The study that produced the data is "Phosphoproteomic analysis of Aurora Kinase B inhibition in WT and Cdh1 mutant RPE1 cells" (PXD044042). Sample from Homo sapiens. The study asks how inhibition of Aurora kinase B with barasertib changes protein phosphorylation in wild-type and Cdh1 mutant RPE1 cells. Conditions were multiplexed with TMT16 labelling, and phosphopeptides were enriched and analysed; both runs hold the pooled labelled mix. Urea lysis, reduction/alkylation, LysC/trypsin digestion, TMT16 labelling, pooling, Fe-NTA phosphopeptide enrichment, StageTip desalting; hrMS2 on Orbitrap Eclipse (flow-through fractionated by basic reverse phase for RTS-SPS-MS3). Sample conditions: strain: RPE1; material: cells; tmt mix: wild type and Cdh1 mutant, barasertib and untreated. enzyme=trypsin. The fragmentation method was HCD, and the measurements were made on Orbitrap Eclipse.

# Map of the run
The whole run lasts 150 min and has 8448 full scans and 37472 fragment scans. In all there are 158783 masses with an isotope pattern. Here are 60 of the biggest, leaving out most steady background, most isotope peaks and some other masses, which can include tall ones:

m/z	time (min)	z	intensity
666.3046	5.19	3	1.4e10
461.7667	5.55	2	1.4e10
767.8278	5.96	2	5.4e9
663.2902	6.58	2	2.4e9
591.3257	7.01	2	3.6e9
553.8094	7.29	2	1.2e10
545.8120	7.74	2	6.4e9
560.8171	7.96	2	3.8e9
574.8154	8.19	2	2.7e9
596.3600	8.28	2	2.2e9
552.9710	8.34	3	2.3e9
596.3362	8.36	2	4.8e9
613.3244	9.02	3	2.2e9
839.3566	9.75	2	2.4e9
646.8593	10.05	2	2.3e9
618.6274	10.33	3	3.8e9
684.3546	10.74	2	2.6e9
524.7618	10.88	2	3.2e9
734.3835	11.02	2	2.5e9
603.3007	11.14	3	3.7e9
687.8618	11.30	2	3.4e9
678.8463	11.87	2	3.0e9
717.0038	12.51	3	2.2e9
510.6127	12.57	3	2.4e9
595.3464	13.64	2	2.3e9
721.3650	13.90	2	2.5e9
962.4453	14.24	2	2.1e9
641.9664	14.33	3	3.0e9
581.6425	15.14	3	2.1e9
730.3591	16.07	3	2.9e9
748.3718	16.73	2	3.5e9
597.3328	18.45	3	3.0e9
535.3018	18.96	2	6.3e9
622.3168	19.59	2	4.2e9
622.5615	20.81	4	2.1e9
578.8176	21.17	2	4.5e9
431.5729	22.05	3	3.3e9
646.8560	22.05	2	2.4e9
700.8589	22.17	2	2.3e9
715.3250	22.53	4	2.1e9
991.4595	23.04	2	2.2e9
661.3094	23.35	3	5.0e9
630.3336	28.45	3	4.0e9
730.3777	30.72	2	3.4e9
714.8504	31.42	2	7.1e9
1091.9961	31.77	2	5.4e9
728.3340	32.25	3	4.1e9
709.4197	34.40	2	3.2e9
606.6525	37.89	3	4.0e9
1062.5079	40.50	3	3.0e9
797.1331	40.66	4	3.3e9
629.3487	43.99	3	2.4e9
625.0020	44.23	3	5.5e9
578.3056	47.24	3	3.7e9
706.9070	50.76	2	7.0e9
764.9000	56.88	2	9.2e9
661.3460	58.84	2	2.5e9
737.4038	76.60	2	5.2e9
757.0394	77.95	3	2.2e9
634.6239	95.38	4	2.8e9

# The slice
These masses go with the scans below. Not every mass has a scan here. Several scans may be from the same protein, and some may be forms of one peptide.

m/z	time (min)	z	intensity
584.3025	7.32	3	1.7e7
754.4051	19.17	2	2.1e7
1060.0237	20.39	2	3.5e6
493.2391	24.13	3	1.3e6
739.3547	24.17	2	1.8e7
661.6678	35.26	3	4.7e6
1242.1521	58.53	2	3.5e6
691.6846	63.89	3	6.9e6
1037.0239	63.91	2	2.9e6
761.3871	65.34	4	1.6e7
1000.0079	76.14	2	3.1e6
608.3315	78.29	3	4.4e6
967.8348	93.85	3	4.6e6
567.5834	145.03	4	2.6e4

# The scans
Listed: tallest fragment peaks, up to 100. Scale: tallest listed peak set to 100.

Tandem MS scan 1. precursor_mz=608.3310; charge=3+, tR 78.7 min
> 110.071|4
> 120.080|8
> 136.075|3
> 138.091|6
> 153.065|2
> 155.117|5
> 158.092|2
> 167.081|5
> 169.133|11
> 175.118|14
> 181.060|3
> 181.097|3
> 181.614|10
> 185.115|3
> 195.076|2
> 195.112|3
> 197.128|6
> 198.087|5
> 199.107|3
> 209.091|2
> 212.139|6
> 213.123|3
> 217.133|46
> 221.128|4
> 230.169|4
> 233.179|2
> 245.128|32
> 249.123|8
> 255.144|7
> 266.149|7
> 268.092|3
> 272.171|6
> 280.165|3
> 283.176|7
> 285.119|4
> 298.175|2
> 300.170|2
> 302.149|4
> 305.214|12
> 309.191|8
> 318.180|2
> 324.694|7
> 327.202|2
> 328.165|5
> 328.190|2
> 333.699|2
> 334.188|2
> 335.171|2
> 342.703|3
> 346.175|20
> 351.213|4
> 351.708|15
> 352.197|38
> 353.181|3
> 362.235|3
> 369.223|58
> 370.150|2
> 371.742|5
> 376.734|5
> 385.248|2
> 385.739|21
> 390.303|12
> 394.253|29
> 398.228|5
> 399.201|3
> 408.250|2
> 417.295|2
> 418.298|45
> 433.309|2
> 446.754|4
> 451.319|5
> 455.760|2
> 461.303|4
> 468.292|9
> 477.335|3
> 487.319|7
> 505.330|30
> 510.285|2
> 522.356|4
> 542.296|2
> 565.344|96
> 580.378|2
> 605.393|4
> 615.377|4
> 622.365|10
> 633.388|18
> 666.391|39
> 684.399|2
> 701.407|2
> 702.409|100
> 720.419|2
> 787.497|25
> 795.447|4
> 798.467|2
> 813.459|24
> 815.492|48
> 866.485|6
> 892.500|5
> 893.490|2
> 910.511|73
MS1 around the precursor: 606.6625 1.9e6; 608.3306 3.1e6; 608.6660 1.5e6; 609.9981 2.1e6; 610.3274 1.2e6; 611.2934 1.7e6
Peptide call: (tmtpro)-LSQS(ph)IPFTPVPPR, probability 0.99
Labelled peaks: 175.118 -> y1; 272.171 -> y2; 369.223 -> y3; 185.115 -> y3++; 468.292 -> y4; 565.344 -> y5; 283.176 -> y5++; 666.391 -> y6; 333.699 -> y6++; 813.459 -> y7; 910.511 -> y8; 455.760 -> y8++; 418.298 -> b1; 505.330 -> b2; 633.388 -> b3; 158.092 -> y1-NH3; 255.144 -> y2-NH3; 351.213 -> y3-H2O; 352.197 -> y3-NH3; 324.694 -> y6-H2O++; 795.447 -> y7-H2O; 398.228 -> y7-H2O++; 892.500 -> y8-H2O; 893.490 -> y8-NH3; 446.754 -> y8-H2O++; 487.319 -> b2-H2O; 615.377 -> b3-H2O; 702.409 -> b4-H3PO4; 815.492 -> b5-H3PO4; 390.303 -> a1; 477.335 -> a2; 605.393 -> a3; 169.133 -> int PV-CO; 181.097 -> int TP-H2O; 195.112 -> int PP; 197.128 -> int PV; 199.107 -> int TP; 217.133 -> int PF-CO; 221.128 -> int FT-CO; 245.128 -> int PF; 249.123 -> int FT; 280.165 -> int TPV-H2O; 298.175 -> int TPV; 328.165 -> int PFT-H2O; 346.175 -> int PFT; 542.296 -> int PFTPV; 120.080 -> immonium F; 305.214 -> intact tag

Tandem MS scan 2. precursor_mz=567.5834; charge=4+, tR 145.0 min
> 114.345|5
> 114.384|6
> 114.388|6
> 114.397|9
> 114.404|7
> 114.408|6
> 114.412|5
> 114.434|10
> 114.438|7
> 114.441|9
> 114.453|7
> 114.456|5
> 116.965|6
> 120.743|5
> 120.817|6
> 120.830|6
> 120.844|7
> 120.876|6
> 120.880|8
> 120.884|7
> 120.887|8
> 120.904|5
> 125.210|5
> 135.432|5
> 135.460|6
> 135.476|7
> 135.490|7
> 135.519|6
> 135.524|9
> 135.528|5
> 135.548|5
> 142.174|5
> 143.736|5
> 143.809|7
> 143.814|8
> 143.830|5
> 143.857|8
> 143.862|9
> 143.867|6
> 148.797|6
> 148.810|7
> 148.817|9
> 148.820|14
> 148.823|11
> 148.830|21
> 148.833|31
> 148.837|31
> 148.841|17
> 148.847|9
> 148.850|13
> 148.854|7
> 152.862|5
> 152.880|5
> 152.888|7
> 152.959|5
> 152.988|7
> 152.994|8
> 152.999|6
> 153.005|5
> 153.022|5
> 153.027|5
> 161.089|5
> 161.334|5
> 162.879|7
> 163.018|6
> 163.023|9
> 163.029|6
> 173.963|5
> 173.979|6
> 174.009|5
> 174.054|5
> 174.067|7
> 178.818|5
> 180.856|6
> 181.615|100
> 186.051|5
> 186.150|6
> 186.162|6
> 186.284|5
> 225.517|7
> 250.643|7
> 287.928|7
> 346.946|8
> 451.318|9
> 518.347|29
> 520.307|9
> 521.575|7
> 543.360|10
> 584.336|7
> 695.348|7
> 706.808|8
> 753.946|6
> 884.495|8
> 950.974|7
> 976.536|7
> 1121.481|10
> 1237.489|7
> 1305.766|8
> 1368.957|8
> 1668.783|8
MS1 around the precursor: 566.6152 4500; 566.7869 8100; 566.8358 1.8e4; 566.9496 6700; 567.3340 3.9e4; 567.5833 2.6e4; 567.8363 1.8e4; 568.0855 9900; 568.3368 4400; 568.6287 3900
Peptide call: not identified

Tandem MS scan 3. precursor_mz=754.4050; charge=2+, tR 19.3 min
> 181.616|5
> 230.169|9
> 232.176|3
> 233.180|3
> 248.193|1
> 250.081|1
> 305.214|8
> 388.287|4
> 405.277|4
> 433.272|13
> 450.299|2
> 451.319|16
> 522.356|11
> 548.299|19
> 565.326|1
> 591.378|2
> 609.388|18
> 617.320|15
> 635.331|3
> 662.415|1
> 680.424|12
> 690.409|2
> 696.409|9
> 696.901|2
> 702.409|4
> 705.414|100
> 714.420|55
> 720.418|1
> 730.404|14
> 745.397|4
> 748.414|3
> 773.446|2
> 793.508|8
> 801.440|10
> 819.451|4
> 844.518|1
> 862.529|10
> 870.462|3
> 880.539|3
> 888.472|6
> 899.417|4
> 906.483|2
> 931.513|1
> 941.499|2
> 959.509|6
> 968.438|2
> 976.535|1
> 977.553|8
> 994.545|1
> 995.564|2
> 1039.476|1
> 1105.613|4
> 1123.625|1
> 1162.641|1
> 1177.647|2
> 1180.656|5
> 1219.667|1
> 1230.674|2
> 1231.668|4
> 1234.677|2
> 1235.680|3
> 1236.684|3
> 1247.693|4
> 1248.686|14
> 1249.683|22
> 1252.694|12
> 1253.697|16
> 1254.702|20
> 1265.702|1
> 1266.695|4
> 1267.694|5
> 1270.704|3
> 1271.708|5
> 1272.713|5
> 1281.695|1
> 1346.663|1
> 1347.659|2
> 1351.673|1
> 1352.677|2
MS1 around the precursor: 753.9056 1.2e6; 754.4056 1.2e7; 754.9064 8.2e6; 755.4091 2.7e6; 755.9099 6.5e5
Peptide call: (tmtpro)-QDS(ph)LASAK(tmtpro), probability 0.99
Labelled peaks: 451.319 -> y1; 522.356 -> y2; 609.388 -> y3; 680.424 -> y4; 793.508 -> y5; 433.272 -> b1; 548.299 -> b2; 899.417 -> b5; 591.378 -> y3-H2O; 662.415 -> y4-H2O; 862.529 -> y6-H3PO4; 977.553 -> y7-H3PO4; 617.320 -> b3-H3PO4; 730.404 -> b4-H3PO4; 801.440 -> b5-H3PO4; 888.472 -> b6-H3PO4; 968.438 -> b6-H2O; 959.509 -> b7-H3PO4; 1039.476 -> b7-H2O; 405.277 -> a1; 705.414 -> p-H3PO4++; 745.397 -> p-H2O++; 305.214 -> intact tag

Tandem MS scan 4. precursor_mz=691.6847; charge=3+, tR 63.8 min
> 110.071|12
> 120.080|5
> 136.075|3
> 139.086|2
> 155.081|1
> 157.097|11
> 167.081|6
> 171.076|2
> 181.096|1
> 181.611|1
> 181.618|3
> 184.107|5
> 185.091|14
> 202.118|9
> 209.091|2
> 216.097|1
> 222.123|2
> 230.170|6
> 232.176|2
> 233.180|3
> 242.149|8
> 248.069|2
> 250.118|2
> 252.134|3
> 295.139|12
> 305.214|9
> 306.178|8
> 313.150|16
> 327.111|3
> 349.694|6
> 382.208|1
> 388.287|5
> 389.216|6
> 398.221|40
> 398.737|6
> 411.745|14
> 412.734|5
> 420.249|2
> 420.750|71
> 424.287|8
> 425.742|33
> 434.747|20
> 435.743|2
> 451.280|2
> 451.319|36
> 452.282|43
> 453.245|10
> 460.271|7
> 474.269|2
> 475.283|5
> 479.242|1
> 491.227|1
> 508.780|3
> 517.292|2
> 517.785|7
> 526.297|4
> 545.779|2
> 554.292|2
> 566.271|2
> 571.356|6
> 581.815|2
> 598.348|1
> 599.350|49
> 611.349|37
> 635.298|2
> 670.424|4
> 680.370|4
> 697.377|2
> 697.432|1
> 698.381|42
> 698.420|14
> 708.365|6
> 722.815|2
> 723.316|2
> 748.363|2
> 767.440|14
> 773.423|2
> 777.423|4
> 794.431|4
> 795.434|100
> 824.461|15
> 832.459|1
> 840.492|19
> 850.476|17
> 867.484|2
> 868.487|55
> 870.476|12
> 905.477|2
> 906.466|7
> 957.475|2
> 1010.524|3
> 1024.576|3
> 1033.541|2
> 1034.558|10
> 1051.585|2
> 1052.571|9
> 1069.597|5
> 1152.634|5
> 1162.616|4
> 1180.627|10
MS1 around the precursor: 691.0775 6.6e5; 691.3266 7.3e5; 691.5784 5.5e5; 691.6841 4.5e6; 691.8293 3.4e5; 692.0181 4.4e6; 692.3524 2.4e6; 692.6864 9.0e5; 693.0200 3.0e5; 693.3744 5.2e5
Peptide call: (tmtpro)-FFVS(ph)TPSQPSC(cam)K(tmtpro), probability 0.70; alternatively (tmtpro)-FFVST(ph)PSQPSC(cam)K(tmtpro), probability 0.30
The peaks do not settle the modification site.
Labelled peaks under the best match: 451.319 -> y1; 611.349 -> y2; 306.178 -> y2++; 698.381 -> y3; 349.694 -> y3++; 795.434 -> y4; 398.221 -> y4++; 1010.524 -> y6; 554.292 -> y7++; 452.282 -> b1; 599.350 -> b2; 698.420 -> b3; 680.370 -> y3-H2O; 777.423 -> y4-H2O; 389.216 -> y4-H2O++; 905.477 -> y5-H2O; 906.466 -> y5-NH3; 453.245 -> y5-H2O++; 545.779 -> y7-NH3++; 767.440 -> b4-H3PO4; 868.487 -> b5-H3PO4; 1052.571 -> b7-H3PO4; 1180.627 -> b8-H3PO4; 424.287 -> a1; 571.356 -> a2; 670.424 -> a3; 157.097 -> int PS-CO; 167.081 -> int PS-H2O; 185.091 -> int PS; 216.097 -> int SQ; 248.069 -> int SC(cam); 295.139 -> int PSQ-H2O; 313.150 -> int PSQ; 120.080 -> immonium F; 305.214 -> intact tag

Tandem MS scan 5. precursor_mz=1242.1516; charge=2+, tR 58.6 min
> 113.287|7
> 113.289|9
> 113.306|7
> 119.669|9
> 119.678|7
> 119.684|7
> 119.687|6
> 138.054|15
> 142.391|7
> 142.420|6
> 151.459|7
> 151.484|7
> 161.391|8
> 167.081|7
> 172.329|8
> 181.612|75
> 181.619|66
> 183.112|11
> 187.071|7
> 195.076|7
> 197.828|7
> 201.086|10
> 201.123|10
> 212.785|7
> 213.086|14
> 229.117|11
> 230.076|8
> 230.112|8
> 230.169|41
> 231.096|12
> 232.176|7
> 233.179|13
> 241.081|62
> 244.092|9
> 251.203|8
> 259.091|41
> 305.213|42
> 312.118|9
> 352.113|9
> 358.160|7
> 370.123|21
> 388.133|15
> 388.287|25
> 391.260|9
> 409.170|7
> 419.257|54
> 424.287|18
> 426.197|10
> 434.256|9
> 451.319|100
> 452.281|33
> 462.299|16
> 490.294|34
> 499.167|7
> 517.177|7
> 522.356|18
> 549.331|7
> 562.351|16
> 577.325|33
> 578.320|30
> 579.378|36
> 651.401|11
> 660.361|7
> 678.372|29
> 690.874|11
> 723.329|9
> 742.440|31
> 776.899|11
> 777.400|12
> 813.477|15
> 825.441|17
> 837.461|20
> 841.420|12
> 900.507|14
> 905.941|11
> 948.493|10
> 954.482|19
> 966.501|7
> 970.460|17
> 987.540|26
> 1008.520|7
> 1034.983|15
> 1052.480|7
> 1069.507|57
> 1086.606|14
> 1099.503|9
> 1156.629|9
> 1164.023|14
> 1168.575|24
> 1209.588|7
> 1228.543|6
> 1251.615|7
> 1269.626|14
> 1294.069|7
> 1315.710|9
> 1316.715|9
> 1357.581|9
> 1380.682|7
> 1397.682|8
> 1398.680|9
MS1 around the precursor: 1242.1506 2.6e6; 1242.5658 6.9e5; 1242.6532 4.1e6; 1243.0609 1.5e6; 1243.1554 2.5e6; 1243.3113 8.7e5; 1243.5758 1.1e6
Peptide call: (tmtpro)-NASTFEDVTQVSSAYQK(tmtpro), probability 0.99
Labelled peaks: 451.319 -> y1; 579.378 -> y2; 742.440 -> y3; 813.477 -> y4; 900.507 -> y5; 987.540 -> y6; 1086.606 -> y7; 1315.710 -> y9; 419.257 -> b1; 490.294 -> b2; 577.325 -> b3; 678.372 -> b4; 825.441 -> b5; 954.482 -> b6; 1069.507 -> b7; 1168.575 -> b8; 1269.626 -> b9; 1397.682 -> b10; 562.351 -> y2-NH3; 660.361 -> b4-H2O; 1052.480 -> b7-NH3; 1251.615 -> b9-H2O; 391.260 -> a1; 462.299 -> a2; 549.331 -> a3; 409.170 -> int SSAY; 305.213 -> intact tag; 1316.715 -> y9 M+1; 1398.680 -> b10 M+1

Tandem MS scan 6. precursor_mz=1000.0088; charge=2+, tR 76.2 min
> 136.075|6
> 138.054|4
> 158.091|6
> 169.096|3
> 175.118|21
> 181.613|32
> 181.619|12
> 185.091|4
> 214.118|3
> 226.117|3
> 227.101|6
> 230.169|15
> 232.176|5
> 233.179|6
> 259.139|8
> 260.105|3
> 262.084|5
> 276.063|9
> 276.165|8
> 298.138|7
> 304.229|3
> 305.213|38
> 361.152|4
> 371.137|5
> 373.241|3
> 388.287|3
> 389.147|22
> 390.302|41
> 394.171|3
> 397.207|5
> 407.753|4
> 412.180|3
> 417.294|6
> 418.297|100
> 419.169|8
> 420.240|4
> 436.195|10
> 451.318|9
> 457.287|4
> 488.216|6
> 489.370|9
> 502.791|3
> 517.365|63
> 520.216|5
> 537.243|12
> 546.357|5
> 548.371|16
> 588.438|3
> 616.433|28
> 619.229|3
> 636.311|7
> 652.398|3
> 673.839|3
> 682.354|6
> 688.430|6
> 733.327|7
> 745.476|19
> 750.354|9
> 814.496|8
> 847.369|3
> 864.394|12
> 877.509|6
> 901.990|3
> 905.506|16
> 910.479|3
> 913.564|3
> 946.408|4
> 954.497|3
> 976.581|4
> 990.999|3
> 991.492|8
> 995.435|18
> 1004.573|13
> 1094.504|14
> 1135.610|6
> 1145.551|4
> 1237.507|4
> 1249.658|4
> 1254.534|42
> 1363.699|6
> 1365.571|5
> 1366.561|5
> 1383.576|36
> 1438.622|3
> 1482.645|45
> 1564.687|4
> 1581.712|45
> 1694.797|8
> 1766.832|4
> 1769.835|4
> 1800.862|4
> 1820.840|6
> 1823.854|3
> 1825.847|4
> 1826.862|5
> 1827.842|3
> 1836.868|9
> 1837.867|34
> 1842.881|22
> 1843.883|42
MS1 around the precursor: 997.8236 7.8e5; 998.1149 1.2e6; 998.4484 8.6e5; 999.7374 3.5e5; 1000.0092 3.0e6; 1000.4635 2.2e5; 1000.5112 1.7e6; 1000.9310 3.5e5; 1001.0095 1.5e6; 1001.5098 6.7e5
Peptide call: (tmtpro)-LVVEC(cam)VMNNVTC(cam)TR, probability 0.99
Labelled peaks: 175.118 -> y1; 276.165 -> y2; 436.195 -> y3; 537.243 -> y4; 636.311 -> y5; 750.354 -> y6; 864.394 -> y7; 995.435 -> y8; 1094.504 -> y9; 1254.534 -> y10; 1383.576 -> y11; 1482.645 -> y12; 1581.712 -> y13; 418.297 -> b1; 517.365 -> b2; 616.433 -> b3; 745.476 -> b4; 905.506 -> b5; 1004.573 -> b6; 1135.610 -> b7; 1249.658 -> b8; 1363.699 -> b9; 158.091 -> y1-NH3; 259.139 -> y2-NH3; 419.169 -> y3-NH3; 520.216 -> y4-NH3; 733.327 -> y6-NH3; 847.369 -> y7-NH3; 1237.507 -> y10-NH3; 1365.571 -> y11-H2O; 1366.561 -> y11-NH3; 1564.687 -> y13-NH3; 390.302 -> a1; 489.370 -> a2; 588.438 -> a3; 877.509 -> a5; 976.581 -> a6; 990.999 -> p-H2O++; 991.492 -> p-NH3++; 214.118 -> int NV; 260.105 -> int C(cam)V; 262.084 -> int TC(cam); 361.152 -> int VTC(cam); 371.137 -> int VEC(cam)-H2O; 389.147 -> int VEC(cam); 488.216 -> int VVEC(cam); 305.213 -> intact tag

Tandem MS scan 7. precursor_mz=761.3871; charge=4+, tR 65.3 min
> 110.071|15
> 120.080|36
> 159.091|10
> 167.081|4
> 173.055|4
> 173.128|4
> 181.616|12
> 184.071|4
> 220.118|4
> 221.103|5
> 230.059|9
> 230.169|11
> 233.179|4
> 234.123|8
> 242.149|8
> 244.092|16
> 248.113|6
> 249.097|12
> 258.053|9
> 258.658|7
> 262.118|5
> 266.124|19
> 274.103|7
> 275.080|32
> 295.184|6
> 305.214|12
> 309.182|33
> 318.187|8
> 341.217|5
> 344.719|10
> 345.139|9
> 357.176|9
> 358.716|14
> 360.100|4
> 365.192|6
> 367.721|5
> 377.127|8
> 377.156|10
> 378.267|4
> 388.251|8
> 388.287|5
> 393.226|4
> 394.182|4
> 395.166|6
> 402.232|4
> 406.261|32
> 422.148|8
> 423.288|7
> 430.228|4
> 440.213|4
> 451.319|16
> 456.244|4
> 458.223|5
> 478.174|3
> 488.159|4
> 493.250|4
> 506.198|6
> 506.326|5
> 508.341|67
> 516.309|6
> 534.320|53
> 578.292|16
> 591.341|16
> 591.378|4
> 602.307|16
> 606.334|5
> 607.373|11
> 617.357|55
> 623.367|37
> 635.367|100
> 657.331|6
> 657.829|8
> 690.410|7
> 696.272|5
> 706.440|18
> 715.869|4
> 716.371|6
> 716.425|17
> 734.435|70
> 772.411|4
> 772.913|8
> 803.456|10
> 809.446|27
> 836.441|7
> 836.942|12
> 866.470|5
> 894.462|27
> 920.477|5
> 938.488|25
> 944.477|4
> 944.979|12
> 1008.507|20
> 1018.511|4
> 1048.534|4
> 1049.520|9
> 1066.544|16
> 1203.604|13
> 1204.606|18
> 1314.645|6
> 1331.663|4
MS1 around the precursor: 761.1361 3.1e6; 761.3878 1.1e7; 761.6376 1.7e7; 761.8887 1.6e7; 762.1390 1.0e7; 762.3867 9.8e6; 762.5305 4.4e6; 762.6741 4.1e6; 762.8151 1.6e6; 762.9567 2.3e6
Peptide call: (tmtpro)-TQTVC(cam)NFTDGALVQHQEWDGK(tmtpro), probability 0.99
Labelled peaks: 451.319 -> y1; 508.341 -> y2; 623.367 -> y3; 809.446 -> y4; 938.488 -> y5; 1066.544 -> y6; 1203.604 -> y7; 602.307 -> y7++; 1331.663 -> y8; 715.869 -> y9++; 772.411 -> y10++; 836.441 -> y12++; 944.477 -> y14++; 406.261 -> b1; 534.320 -> b2; 635.367 -> b3; 734.435 -> b4; 894.462 -> b5; 1008.507 -> b6; 606.334 -> y3-NH3; 920.477 -> y5-H2O; 1048.534 -> y6-H2O; 1049.520 -> y6-NH3; 1314.645 -> y8-NH3; 657.331 -> y8-H2O++; 657.829 -> y8-NH3++; 516.309 -> b2-H2O; 617.357 -> b3-H2O; 716.425 -> b4-H2O; 378.267 -> a1; 506.326 -> a2; 607.373 -> a3; 706.440 -> a4; 866.470 -> a5; 173.055 -> int DG; 234.123 -> int NF-CO; 242.149 -> int GAL; 244.092 -> int DGA; 262.118 -> int NF; 266.124 -> int QH; 274.103 -> int TDG; 275.080 -> int C(cam)N; 341.217 -> int LVQ; 345.139 -> int TDGA; 357.176 -> int DGAL; 365.192 -> int VQH; 377.156 -> int HQE-H2O; 394.182 -> int QHQ; 395.166 -> int HQE; 422.148 -> int C(cam)NF; 493.250 -> int VQHQ; 110.071 -> immonium H; 120.080 -> immonium F; 159.091 -> immonium W; 305.214 -> intact tag; 716.371 -> y9++ M+1; 836.942 -> y12++ M+1; 1204.606 -> y7 M+1

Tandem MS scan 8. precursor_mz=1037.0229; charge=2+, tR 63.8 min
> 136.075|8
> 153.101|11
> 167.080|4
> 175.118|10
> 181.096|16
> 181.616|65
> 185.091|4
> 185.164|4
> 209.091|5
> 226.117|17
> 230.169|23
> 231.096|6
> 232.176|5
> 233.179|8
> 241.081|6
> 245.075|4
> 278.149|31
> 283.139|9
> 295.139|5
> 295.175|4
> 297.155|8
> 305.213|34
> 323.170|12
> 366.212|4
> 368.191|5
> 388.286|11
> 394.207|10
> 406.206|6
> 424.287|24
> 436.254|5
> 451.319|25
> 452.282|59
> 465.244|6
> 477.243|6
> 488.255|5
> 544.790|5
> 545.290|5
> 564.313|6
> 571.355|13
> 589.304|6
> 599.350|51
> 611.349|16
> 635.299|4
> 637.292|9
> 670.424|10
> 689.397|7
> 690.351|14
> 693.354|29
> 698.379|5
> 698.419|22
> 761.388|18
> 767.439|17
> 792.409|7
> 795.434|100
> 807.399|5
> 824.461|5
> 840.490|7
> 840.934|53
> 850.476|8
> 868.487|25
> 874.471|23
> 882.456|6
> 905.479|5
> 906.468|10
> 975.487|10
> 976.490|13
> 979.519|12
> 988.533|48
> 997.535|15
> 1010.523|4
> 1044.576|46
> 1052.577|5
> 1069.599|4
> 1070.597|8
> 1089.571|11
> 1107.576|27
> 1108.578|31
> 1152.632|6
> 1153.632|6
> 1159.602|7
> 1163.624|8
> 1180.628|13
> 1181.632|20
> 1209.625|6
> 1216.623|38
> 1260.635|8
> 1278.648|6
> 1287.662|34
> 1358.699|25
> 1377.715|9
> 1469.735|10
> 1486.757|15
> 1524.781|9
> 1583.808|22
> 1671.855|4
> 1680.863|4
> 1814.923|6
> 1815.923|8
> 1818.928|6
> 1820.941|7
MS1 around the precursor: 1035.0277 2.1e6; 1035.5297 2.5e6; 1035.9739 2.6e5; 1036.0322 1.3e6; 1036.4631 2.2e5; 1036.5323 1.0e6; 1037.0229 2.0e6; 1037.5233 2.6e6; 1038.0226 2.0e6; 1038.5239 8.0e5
Peptide call: (tmtpro)-FFVS(ph)TPSQPSC(cam)K(tmtpro), probability 0.55; alternatively (tmtpro)-FFVST(ph)PSQPSC(cam)K(tmtpro), probability 0.45
The peaks do not settle the modification site.
Labelled peaks under the best match: 451.319 -> y1; 611.349 -> y2; 698.379 -> y3; 795.434 -> y4; 1010.523 -> y6; 1107.576 -> y7; 452.282 -> b1; 599.350 -> b2; 698.419 -> b3; 905.479 -> y5-H2O; 906.468 -> y5-NH3; 1089.571 -> y7-H2O; 545.290 -> y7-H2O++; 767.439 -> b4-H3PO4; 868.487 -> b5-H3PO4; 1052.577 -> b7-H3PO4; 1180.628 -> b8-H3PO4; 424.287 -> a1; 571.355 -> a2; 670.424 -> a3; 305.213 -> intact tag; 1108.578 -> y7 M+1

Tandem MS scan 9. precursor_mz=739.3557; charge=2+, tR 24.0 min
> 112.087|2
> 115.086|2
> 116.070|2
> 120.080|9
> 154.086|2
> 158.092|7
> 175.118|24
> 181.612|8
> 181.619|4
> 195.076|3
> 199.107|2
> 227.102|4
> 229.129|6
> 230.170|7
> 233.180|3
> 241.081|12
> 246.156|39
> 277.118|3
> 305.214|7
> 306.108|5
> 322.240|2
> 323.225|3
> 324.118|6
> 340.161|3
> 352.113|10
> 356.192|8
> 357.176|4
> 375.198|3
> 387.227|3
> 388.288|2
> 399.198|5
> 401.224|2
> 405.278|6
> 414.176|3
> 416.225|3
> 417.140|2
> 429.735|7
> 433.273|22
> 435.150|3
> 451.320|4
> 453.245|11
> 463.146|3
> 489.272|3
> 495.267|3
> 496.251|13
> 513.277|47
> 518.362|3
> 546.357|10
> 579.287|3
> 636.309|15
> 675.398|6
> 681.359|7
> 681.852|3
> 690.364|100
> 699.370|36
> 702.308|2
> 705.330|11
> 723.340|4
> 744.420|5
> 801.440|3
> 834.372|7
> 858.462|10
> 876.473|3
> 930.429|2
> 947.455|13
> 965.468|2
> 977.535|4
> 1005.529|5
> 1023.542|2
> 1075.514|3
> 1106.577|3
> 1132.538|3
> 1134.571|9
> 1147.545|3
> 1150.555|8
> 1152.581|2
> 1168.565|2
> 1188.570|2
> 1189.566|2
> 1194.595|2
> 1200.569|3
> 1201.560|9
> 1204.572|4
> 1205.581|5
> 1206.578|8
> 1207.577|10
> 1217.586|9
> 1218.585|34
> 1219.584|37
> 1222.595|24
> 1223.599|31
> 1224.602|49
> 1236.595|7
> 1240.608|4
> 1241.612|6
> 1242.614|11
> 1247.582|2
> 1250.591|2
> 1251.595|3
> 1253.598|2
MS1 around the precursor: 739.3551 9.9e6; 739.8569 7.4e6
Peptide call: (tmtpro)-QLES(ph)GGFEAR, probability 0.99
Labelled peaks: 175.118 -> y1; 246.156 -> y2; 375.198 -> y3; 579.287 -> y5; 636.309 -> y6; 433.273 -> b1; 546.357 -> b2; 675.398 -> b3; 158.092 -> y1-NH3; 229.129 -> y2-NH3; 705.330 -> y7-H3PO4; 834.372 -> y8-H3PO4; 947.455 -> y9-H3PO4; 744.420 -> b4-H3PO4; 801.440 -> b5-H3PO4; 858.462 -> b6-H3PO4; 1005.529 -> b7-H3PO4; 1134.571 -> b8-H3PO4; 405.278 -> a1; 518.362 -> a2; 690.364 -> p-H3PO4++; 112.087 -> immonium R-NH3; 120.080 -> immonium F; 305.214 -> intact tag

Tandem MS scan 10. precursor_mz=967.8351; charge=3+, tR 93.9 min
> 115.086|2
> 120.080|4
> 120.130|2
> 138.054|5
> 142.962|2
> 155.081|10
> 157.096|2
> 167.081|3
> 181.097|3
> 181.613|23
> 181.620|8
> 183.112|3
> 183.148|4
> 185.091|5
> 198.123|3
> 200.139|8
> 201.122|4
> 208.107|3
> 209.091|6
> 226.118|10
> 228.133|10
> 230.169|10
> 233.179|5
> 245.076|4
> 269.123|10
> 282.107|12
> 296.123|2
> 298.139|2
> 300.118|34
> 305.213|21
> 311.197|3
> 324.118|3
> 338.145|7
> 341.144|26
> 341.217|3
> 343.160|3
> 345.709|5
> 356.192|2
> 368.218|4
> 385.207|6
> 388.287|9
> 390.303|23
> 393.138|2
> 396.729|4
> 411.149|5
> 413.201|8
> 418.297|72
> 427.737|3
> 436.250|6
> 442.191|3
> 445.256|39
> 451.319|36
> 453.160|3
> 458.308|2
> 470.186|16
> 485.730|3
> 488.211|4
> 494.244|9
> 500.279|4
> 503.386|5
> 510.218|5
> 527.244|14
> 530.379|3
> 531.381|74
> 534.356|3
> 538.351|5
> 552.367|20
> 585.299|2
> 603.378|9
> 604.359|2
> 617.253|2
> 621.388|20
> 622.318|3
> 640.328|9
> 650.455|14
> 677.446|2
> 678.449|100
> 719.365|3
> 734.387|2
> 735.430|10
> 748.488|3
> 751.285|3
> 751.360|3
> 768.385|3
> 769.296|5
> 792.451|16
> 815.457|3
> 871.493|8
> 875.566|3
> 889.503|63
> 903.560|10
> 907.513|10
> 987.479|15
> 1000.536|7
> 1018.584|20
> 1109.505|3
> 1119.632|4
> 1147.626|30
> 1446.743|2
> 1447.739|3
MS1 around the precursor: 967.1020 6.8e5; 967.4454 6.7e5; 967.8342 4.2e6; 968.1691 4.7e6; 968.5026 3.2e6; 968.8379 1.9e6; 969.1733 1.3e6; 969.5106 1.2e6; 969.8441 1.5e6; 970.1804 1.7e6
Peptide call: (tmtpro)-IIFPQDEPSDLNLQPGNS(ph)TK(tmtpro), probability 0.98
Labelled peaks: 451.319 -> y1; 552.367 -> y2; 719.365 -> y3; 987.479 -> y6; 494.244 -> y6++; 418.297 -> b1; 531.381 -> b2; 678.449 -> b3; 903.560 -> b5; 1018.584 -> b6; 1147.626 -> b7; 1446.743 -> b10; 534.356 -> y2-H2O; 621.388 -> y3-H3PO4; 311.197 -> y3-H3PO4++; 735.430 -> y4-H3PO4; 368.218 -> y4-H3PO4++; 792.451 -> y5-H3PO4; 396.729 -> y5-H3PO4++; 889.503 -> y6-H3PO4; 445.256 -> y6-H3PO4++; 485.730 -> y6-NH3++; 390.303 -> a1; 503.386 -> a2; 650.455 -> a3; 875.566 -> a5; 1119.632 -> a7; 155.081 -> int PG; 157.096 -> int PS-CO; 167.081 -> int PS-H2O; 185.091 -> int PS; 198.123 -> int PQ-CO; 200.139 -> int LN-CO; 226.118 -> int PQ; 228.133 -> int LN; 245.076 -> int DE; 269.123 -> int PGN; 282.107 -> int PSD-H2O; 300.118 -> int PSD; 341.144 -> int PQD; 341.217 -> int LNL; 343.160 -> int DLN; 356.192 -> int NLQ; 413.201 -> int PSDL; 470.186 -> int PQDE; 488.211 -> int FPQD; 527.244 -> int PSDLN; 640.328 -> int PSDLNL; 120.080 -> immonium F; 305.213 -> intact tag; 1447.739 -> b10 M+1

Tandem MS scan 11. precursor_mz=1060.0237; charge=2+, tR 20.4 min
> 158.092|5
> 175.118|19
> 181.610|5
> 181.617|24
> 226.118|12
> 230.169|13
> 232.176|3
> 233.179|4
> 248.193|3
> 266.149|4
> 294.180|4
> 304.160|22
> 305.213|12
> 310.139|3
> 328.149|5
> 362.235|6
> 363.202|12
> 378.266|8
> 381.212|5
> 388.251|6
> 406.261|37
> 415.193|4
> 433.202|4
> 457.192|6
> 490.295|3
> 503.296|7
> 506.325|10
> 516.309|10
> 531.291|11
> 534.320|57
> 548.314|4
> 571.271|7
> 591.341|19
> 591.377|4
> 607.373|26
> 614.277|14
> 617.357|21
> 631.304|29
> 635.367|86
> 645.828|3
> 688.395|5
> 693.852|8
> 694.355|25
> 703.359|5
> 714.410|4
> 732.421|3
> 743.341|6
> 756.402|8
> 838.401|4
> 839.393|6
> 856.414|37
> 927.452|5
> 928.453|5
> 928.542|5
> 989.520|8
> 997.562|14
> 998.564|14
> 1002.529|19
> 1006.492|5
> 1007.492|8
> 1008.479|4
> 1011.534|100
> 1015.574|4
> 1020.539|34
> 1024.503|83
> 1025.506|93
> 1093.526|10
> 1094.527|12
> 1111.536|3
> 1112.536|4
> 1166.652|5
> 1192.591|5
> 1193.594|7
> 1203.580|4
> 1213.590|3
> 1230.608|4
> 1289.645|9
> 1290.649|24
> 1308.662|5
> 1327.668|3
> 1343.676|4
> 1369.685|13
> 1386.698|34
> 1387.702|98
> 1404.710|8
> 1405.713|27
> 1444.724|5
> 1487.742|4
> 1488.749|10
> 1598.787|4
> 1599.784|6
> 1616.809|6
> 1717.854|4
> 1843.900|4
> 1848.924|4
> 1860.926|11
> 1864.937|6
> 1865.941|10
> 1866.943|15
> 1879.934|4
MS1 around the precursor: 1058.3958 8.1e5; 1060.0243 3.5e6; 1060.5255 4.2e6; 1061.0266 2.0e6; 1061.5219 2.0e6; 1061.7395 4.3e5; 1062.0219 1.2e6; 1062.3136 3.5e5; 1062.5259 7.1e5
Peptide call: (tmtpro)-TQTPPVS(ph)PAPQPTEER, probability 0.99
Labelled peaks: 175.118 -> y1; 304.160 -> y2; 433.202 -> y3; 631.304 -> y5; 856.414 -> y7; 927.452 -> y8; 1024.503 -> y9; 406.261 -> b1; 534.320 -> b2; 635.367 -> b3; 732.421 -> b4; 928.542 -> b6; 1192.591 -> b8; 1488.749 -> b11; 158.092 -> y1-NH3; 415.193 -> y3-H2O; 614.277 -> y5-NH3; 838.401 -> y7-H2O; 839.393 -> y7-NH3; 1006.492 -> y9-H2O; 1093.526 -> y10-H3PO4; 1289.645 -> y12-H3PO4; 1386.698 -> y13-H3PO4; 693.852 -> y13-H3PO4++; 1487.742 -> y14-H3PO4; 516.309 -> b2-H2O; 617.357 -> b3-H2O; 714.410 -> b4-H2O; 997.562 -> b7-H3PO4; 378.266 -> a1; 506.325 -> a2; 607.373 -> a3; 226.118 -> int PQ; 266.149 -> int PAP; 294.180 -> int PPV; 310.139 -> int PTE-H2O; 328.149 -> int PTE; 457.192 -> int PTEE; 305.213 -> intact tag; 928.453 -> y8 M+1; 998.564 -> b7-H3PO4 M+1; 1025.506 -> y9 M+1; 1094.527 -> y10-H3PO4 M+1; 1193.594 -> b8 M+1

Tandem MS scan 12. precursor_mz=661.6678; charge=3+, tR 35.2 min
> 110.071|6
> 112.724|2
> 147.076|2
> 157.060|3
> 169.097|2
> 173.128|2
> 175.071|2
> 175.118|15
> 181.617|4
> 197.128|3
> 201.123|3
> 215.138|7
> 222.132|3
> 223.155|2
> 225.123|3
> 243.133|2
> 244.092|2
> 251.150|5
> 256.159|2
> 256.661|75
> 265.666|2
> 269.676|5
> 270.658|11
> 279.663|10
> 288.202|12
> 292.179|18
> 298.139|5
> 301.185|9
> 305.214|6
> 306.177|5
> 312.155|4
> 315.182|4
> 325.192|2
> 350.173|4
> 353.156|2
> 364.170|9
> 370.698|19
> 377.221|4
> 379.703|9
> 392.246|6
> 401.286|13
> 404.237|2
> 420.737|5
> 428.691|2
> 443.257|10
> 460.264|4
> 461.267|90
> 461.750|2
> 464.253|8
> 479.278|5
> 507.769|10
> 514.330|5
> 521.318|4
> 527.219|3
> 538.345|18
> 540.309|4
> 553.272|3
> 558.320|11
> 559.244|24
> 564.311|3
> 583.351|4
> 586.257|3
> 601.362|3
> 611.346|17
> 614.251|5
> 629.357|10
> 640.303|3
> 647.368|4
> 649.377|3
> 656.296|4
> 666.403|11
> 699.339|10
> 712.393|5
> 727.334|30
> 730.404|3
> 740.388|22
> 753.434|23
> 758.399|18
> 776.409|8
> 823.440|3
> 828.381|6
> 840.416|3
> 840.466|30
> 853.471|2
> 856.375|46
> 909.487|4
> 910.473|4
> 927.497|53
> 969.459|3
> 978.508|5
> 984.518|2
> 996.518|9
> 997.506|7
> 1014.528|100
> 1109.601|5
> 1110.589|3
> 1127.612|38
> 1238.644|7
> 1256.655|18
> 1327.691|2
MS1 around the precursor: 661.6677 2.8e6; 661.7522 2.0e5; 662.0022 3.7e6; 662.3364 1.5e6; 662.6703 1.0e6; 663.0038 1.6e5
Peptide call: (tmtpro)-SS(ph)PAELSSSSQHLLR, probability 0.98
Labelled peaks: 175.118 -> y1; 288.202 -> y2; 401.286 -> y3; 538.345 -> y4; 269.676 -> y4++; 666.403 -> y5; 753.434 -> y6; 377.221 -> y6++; 840.466 -> y7; 420.737 -> y7++; 927.497 -> y8; 464.253 -> y8++; 1014.528 -> y9; 507.769 -> y9++; 1127.612 -> y10; 564.311 -> y10++; 1256.655 -> y11; 1327.691 -> y12; 392.246 -> b1; 559.244 -> b2; 656.296 -> b3; 727.334 -> b4; 856.375 -> b5; 969.459 -> b6; 521.318 -> y4-NH3; 649.377 -> y5-NH3; 325.192 -> y5-NH3++; 823.440 -> y7-NH3; 909.487 -> y8-H2O; 910.473 -> y8-NH3; 996.518 -> y9-H2O; 997.506 -> y9-NH3; 1109.601 -> y10-H2O; 1110.589 -> y10-NH3; 1238.644 -> y11-H2O; 461.267 -> b2-H3PO4; 558.320 -> b3-H3PO4; 629.357 -> b4-H3PO4; 758.399 -> b5-H3PO4; 699.339 -> a4; 828.381 -> a5; 147.076 -> int SS-CO; 157.060 -> int SS-H2O; 169.097 -> int PA; 173.128 -> int LS-CO; 175.071 -> int SS; 201.123 -> int LS; 215.138 -> int EL-CO; 223.155 -> int HL-CO; 225.123 -> int EL-H2O; 243.133 -> int EL; 251.150 -> int HL; 298.139 -> int PAE; 353.156 -> int SQH; 110.071 -> immonium H; 305.214 -> intact tag

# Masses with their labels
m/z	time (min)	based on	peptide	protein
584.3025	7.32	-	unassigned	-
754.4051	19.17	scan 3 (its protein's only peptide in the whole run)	(tmtpro)-QDS(ph)LASAK(tmtpro)	SNX33 (rests on one peptide)
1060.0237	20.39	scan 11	(tmtpro)-TQTPPVS(ph)PAPQPTEER	CTTN
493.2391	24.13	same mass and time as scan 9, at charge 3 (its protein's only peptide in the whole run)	(tmtpro)-QLES(ph)GGFEAR	EXOC8 (rests on one peptide)
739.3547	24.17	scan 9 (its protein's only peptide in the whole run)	(tmtpro)-QLES(ph)GGFEAR	EXOC8 (rests on one peptide)
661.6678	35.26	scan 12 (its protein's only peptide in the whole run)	(tmtpro)-SS(ph)PAELSSSSQHLLR	GAB2 (rests on one peptide)
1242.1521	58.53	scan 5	(tmtpro)-NASTFEDVTQVSSAYQK(tmtpro)	CTTN
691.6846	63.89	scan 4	(tmtpro)-FFVS(ph)TPSQPSC(cam)K(tmtpro) (site uncertain)	TRPM7
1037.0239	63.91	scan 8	(tmtpro)-FFVS(ph)TPSQPSC(cam)K(tmtpro) (site uncertain)	TRPM7
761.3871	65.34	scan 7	(tmtpro)-TQTVC(cam)NFTDGALVQHQEWDGK(tmtpro)	FABP5 (or a close relative)
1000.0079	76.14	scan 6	(tmtpro)-LVVEC(cam)VMNNVTC(cam)TR	FABP5
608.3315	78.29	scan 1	(tmtpro)-LSQS(ph)IPFTPVPPR	TRPM7
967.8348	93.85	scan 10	(tmtpro)-IIFPQDEPSDLNLQPGNS(ph)TK(tmtpro)	TRPM7
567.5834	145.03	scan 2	unassigned	-

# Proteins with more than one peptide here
- Scans 1, 4, 8 and 10: 3 peptides of Transient receptor potential cation channel subfamily M member 7 (TRPM7, Q96QT4). These scans cover residues 1401-1412, 1566-1578 and 1834-1853 of its 1865 residues.
- Scans 5 and 11: 2 peptides of Src substrate cortactin (CTTN, Q14247). These scans cover residues 320-336 and 399-414 of its 550 residues.
- Scans 6 and 7: 2 peptides of Fatty acid-binding protein 5 (FABP5, Q01469). These scans cover residues 83-103 and 116-129 of its 135 residues. 1 of the peptides could also come from a close relative.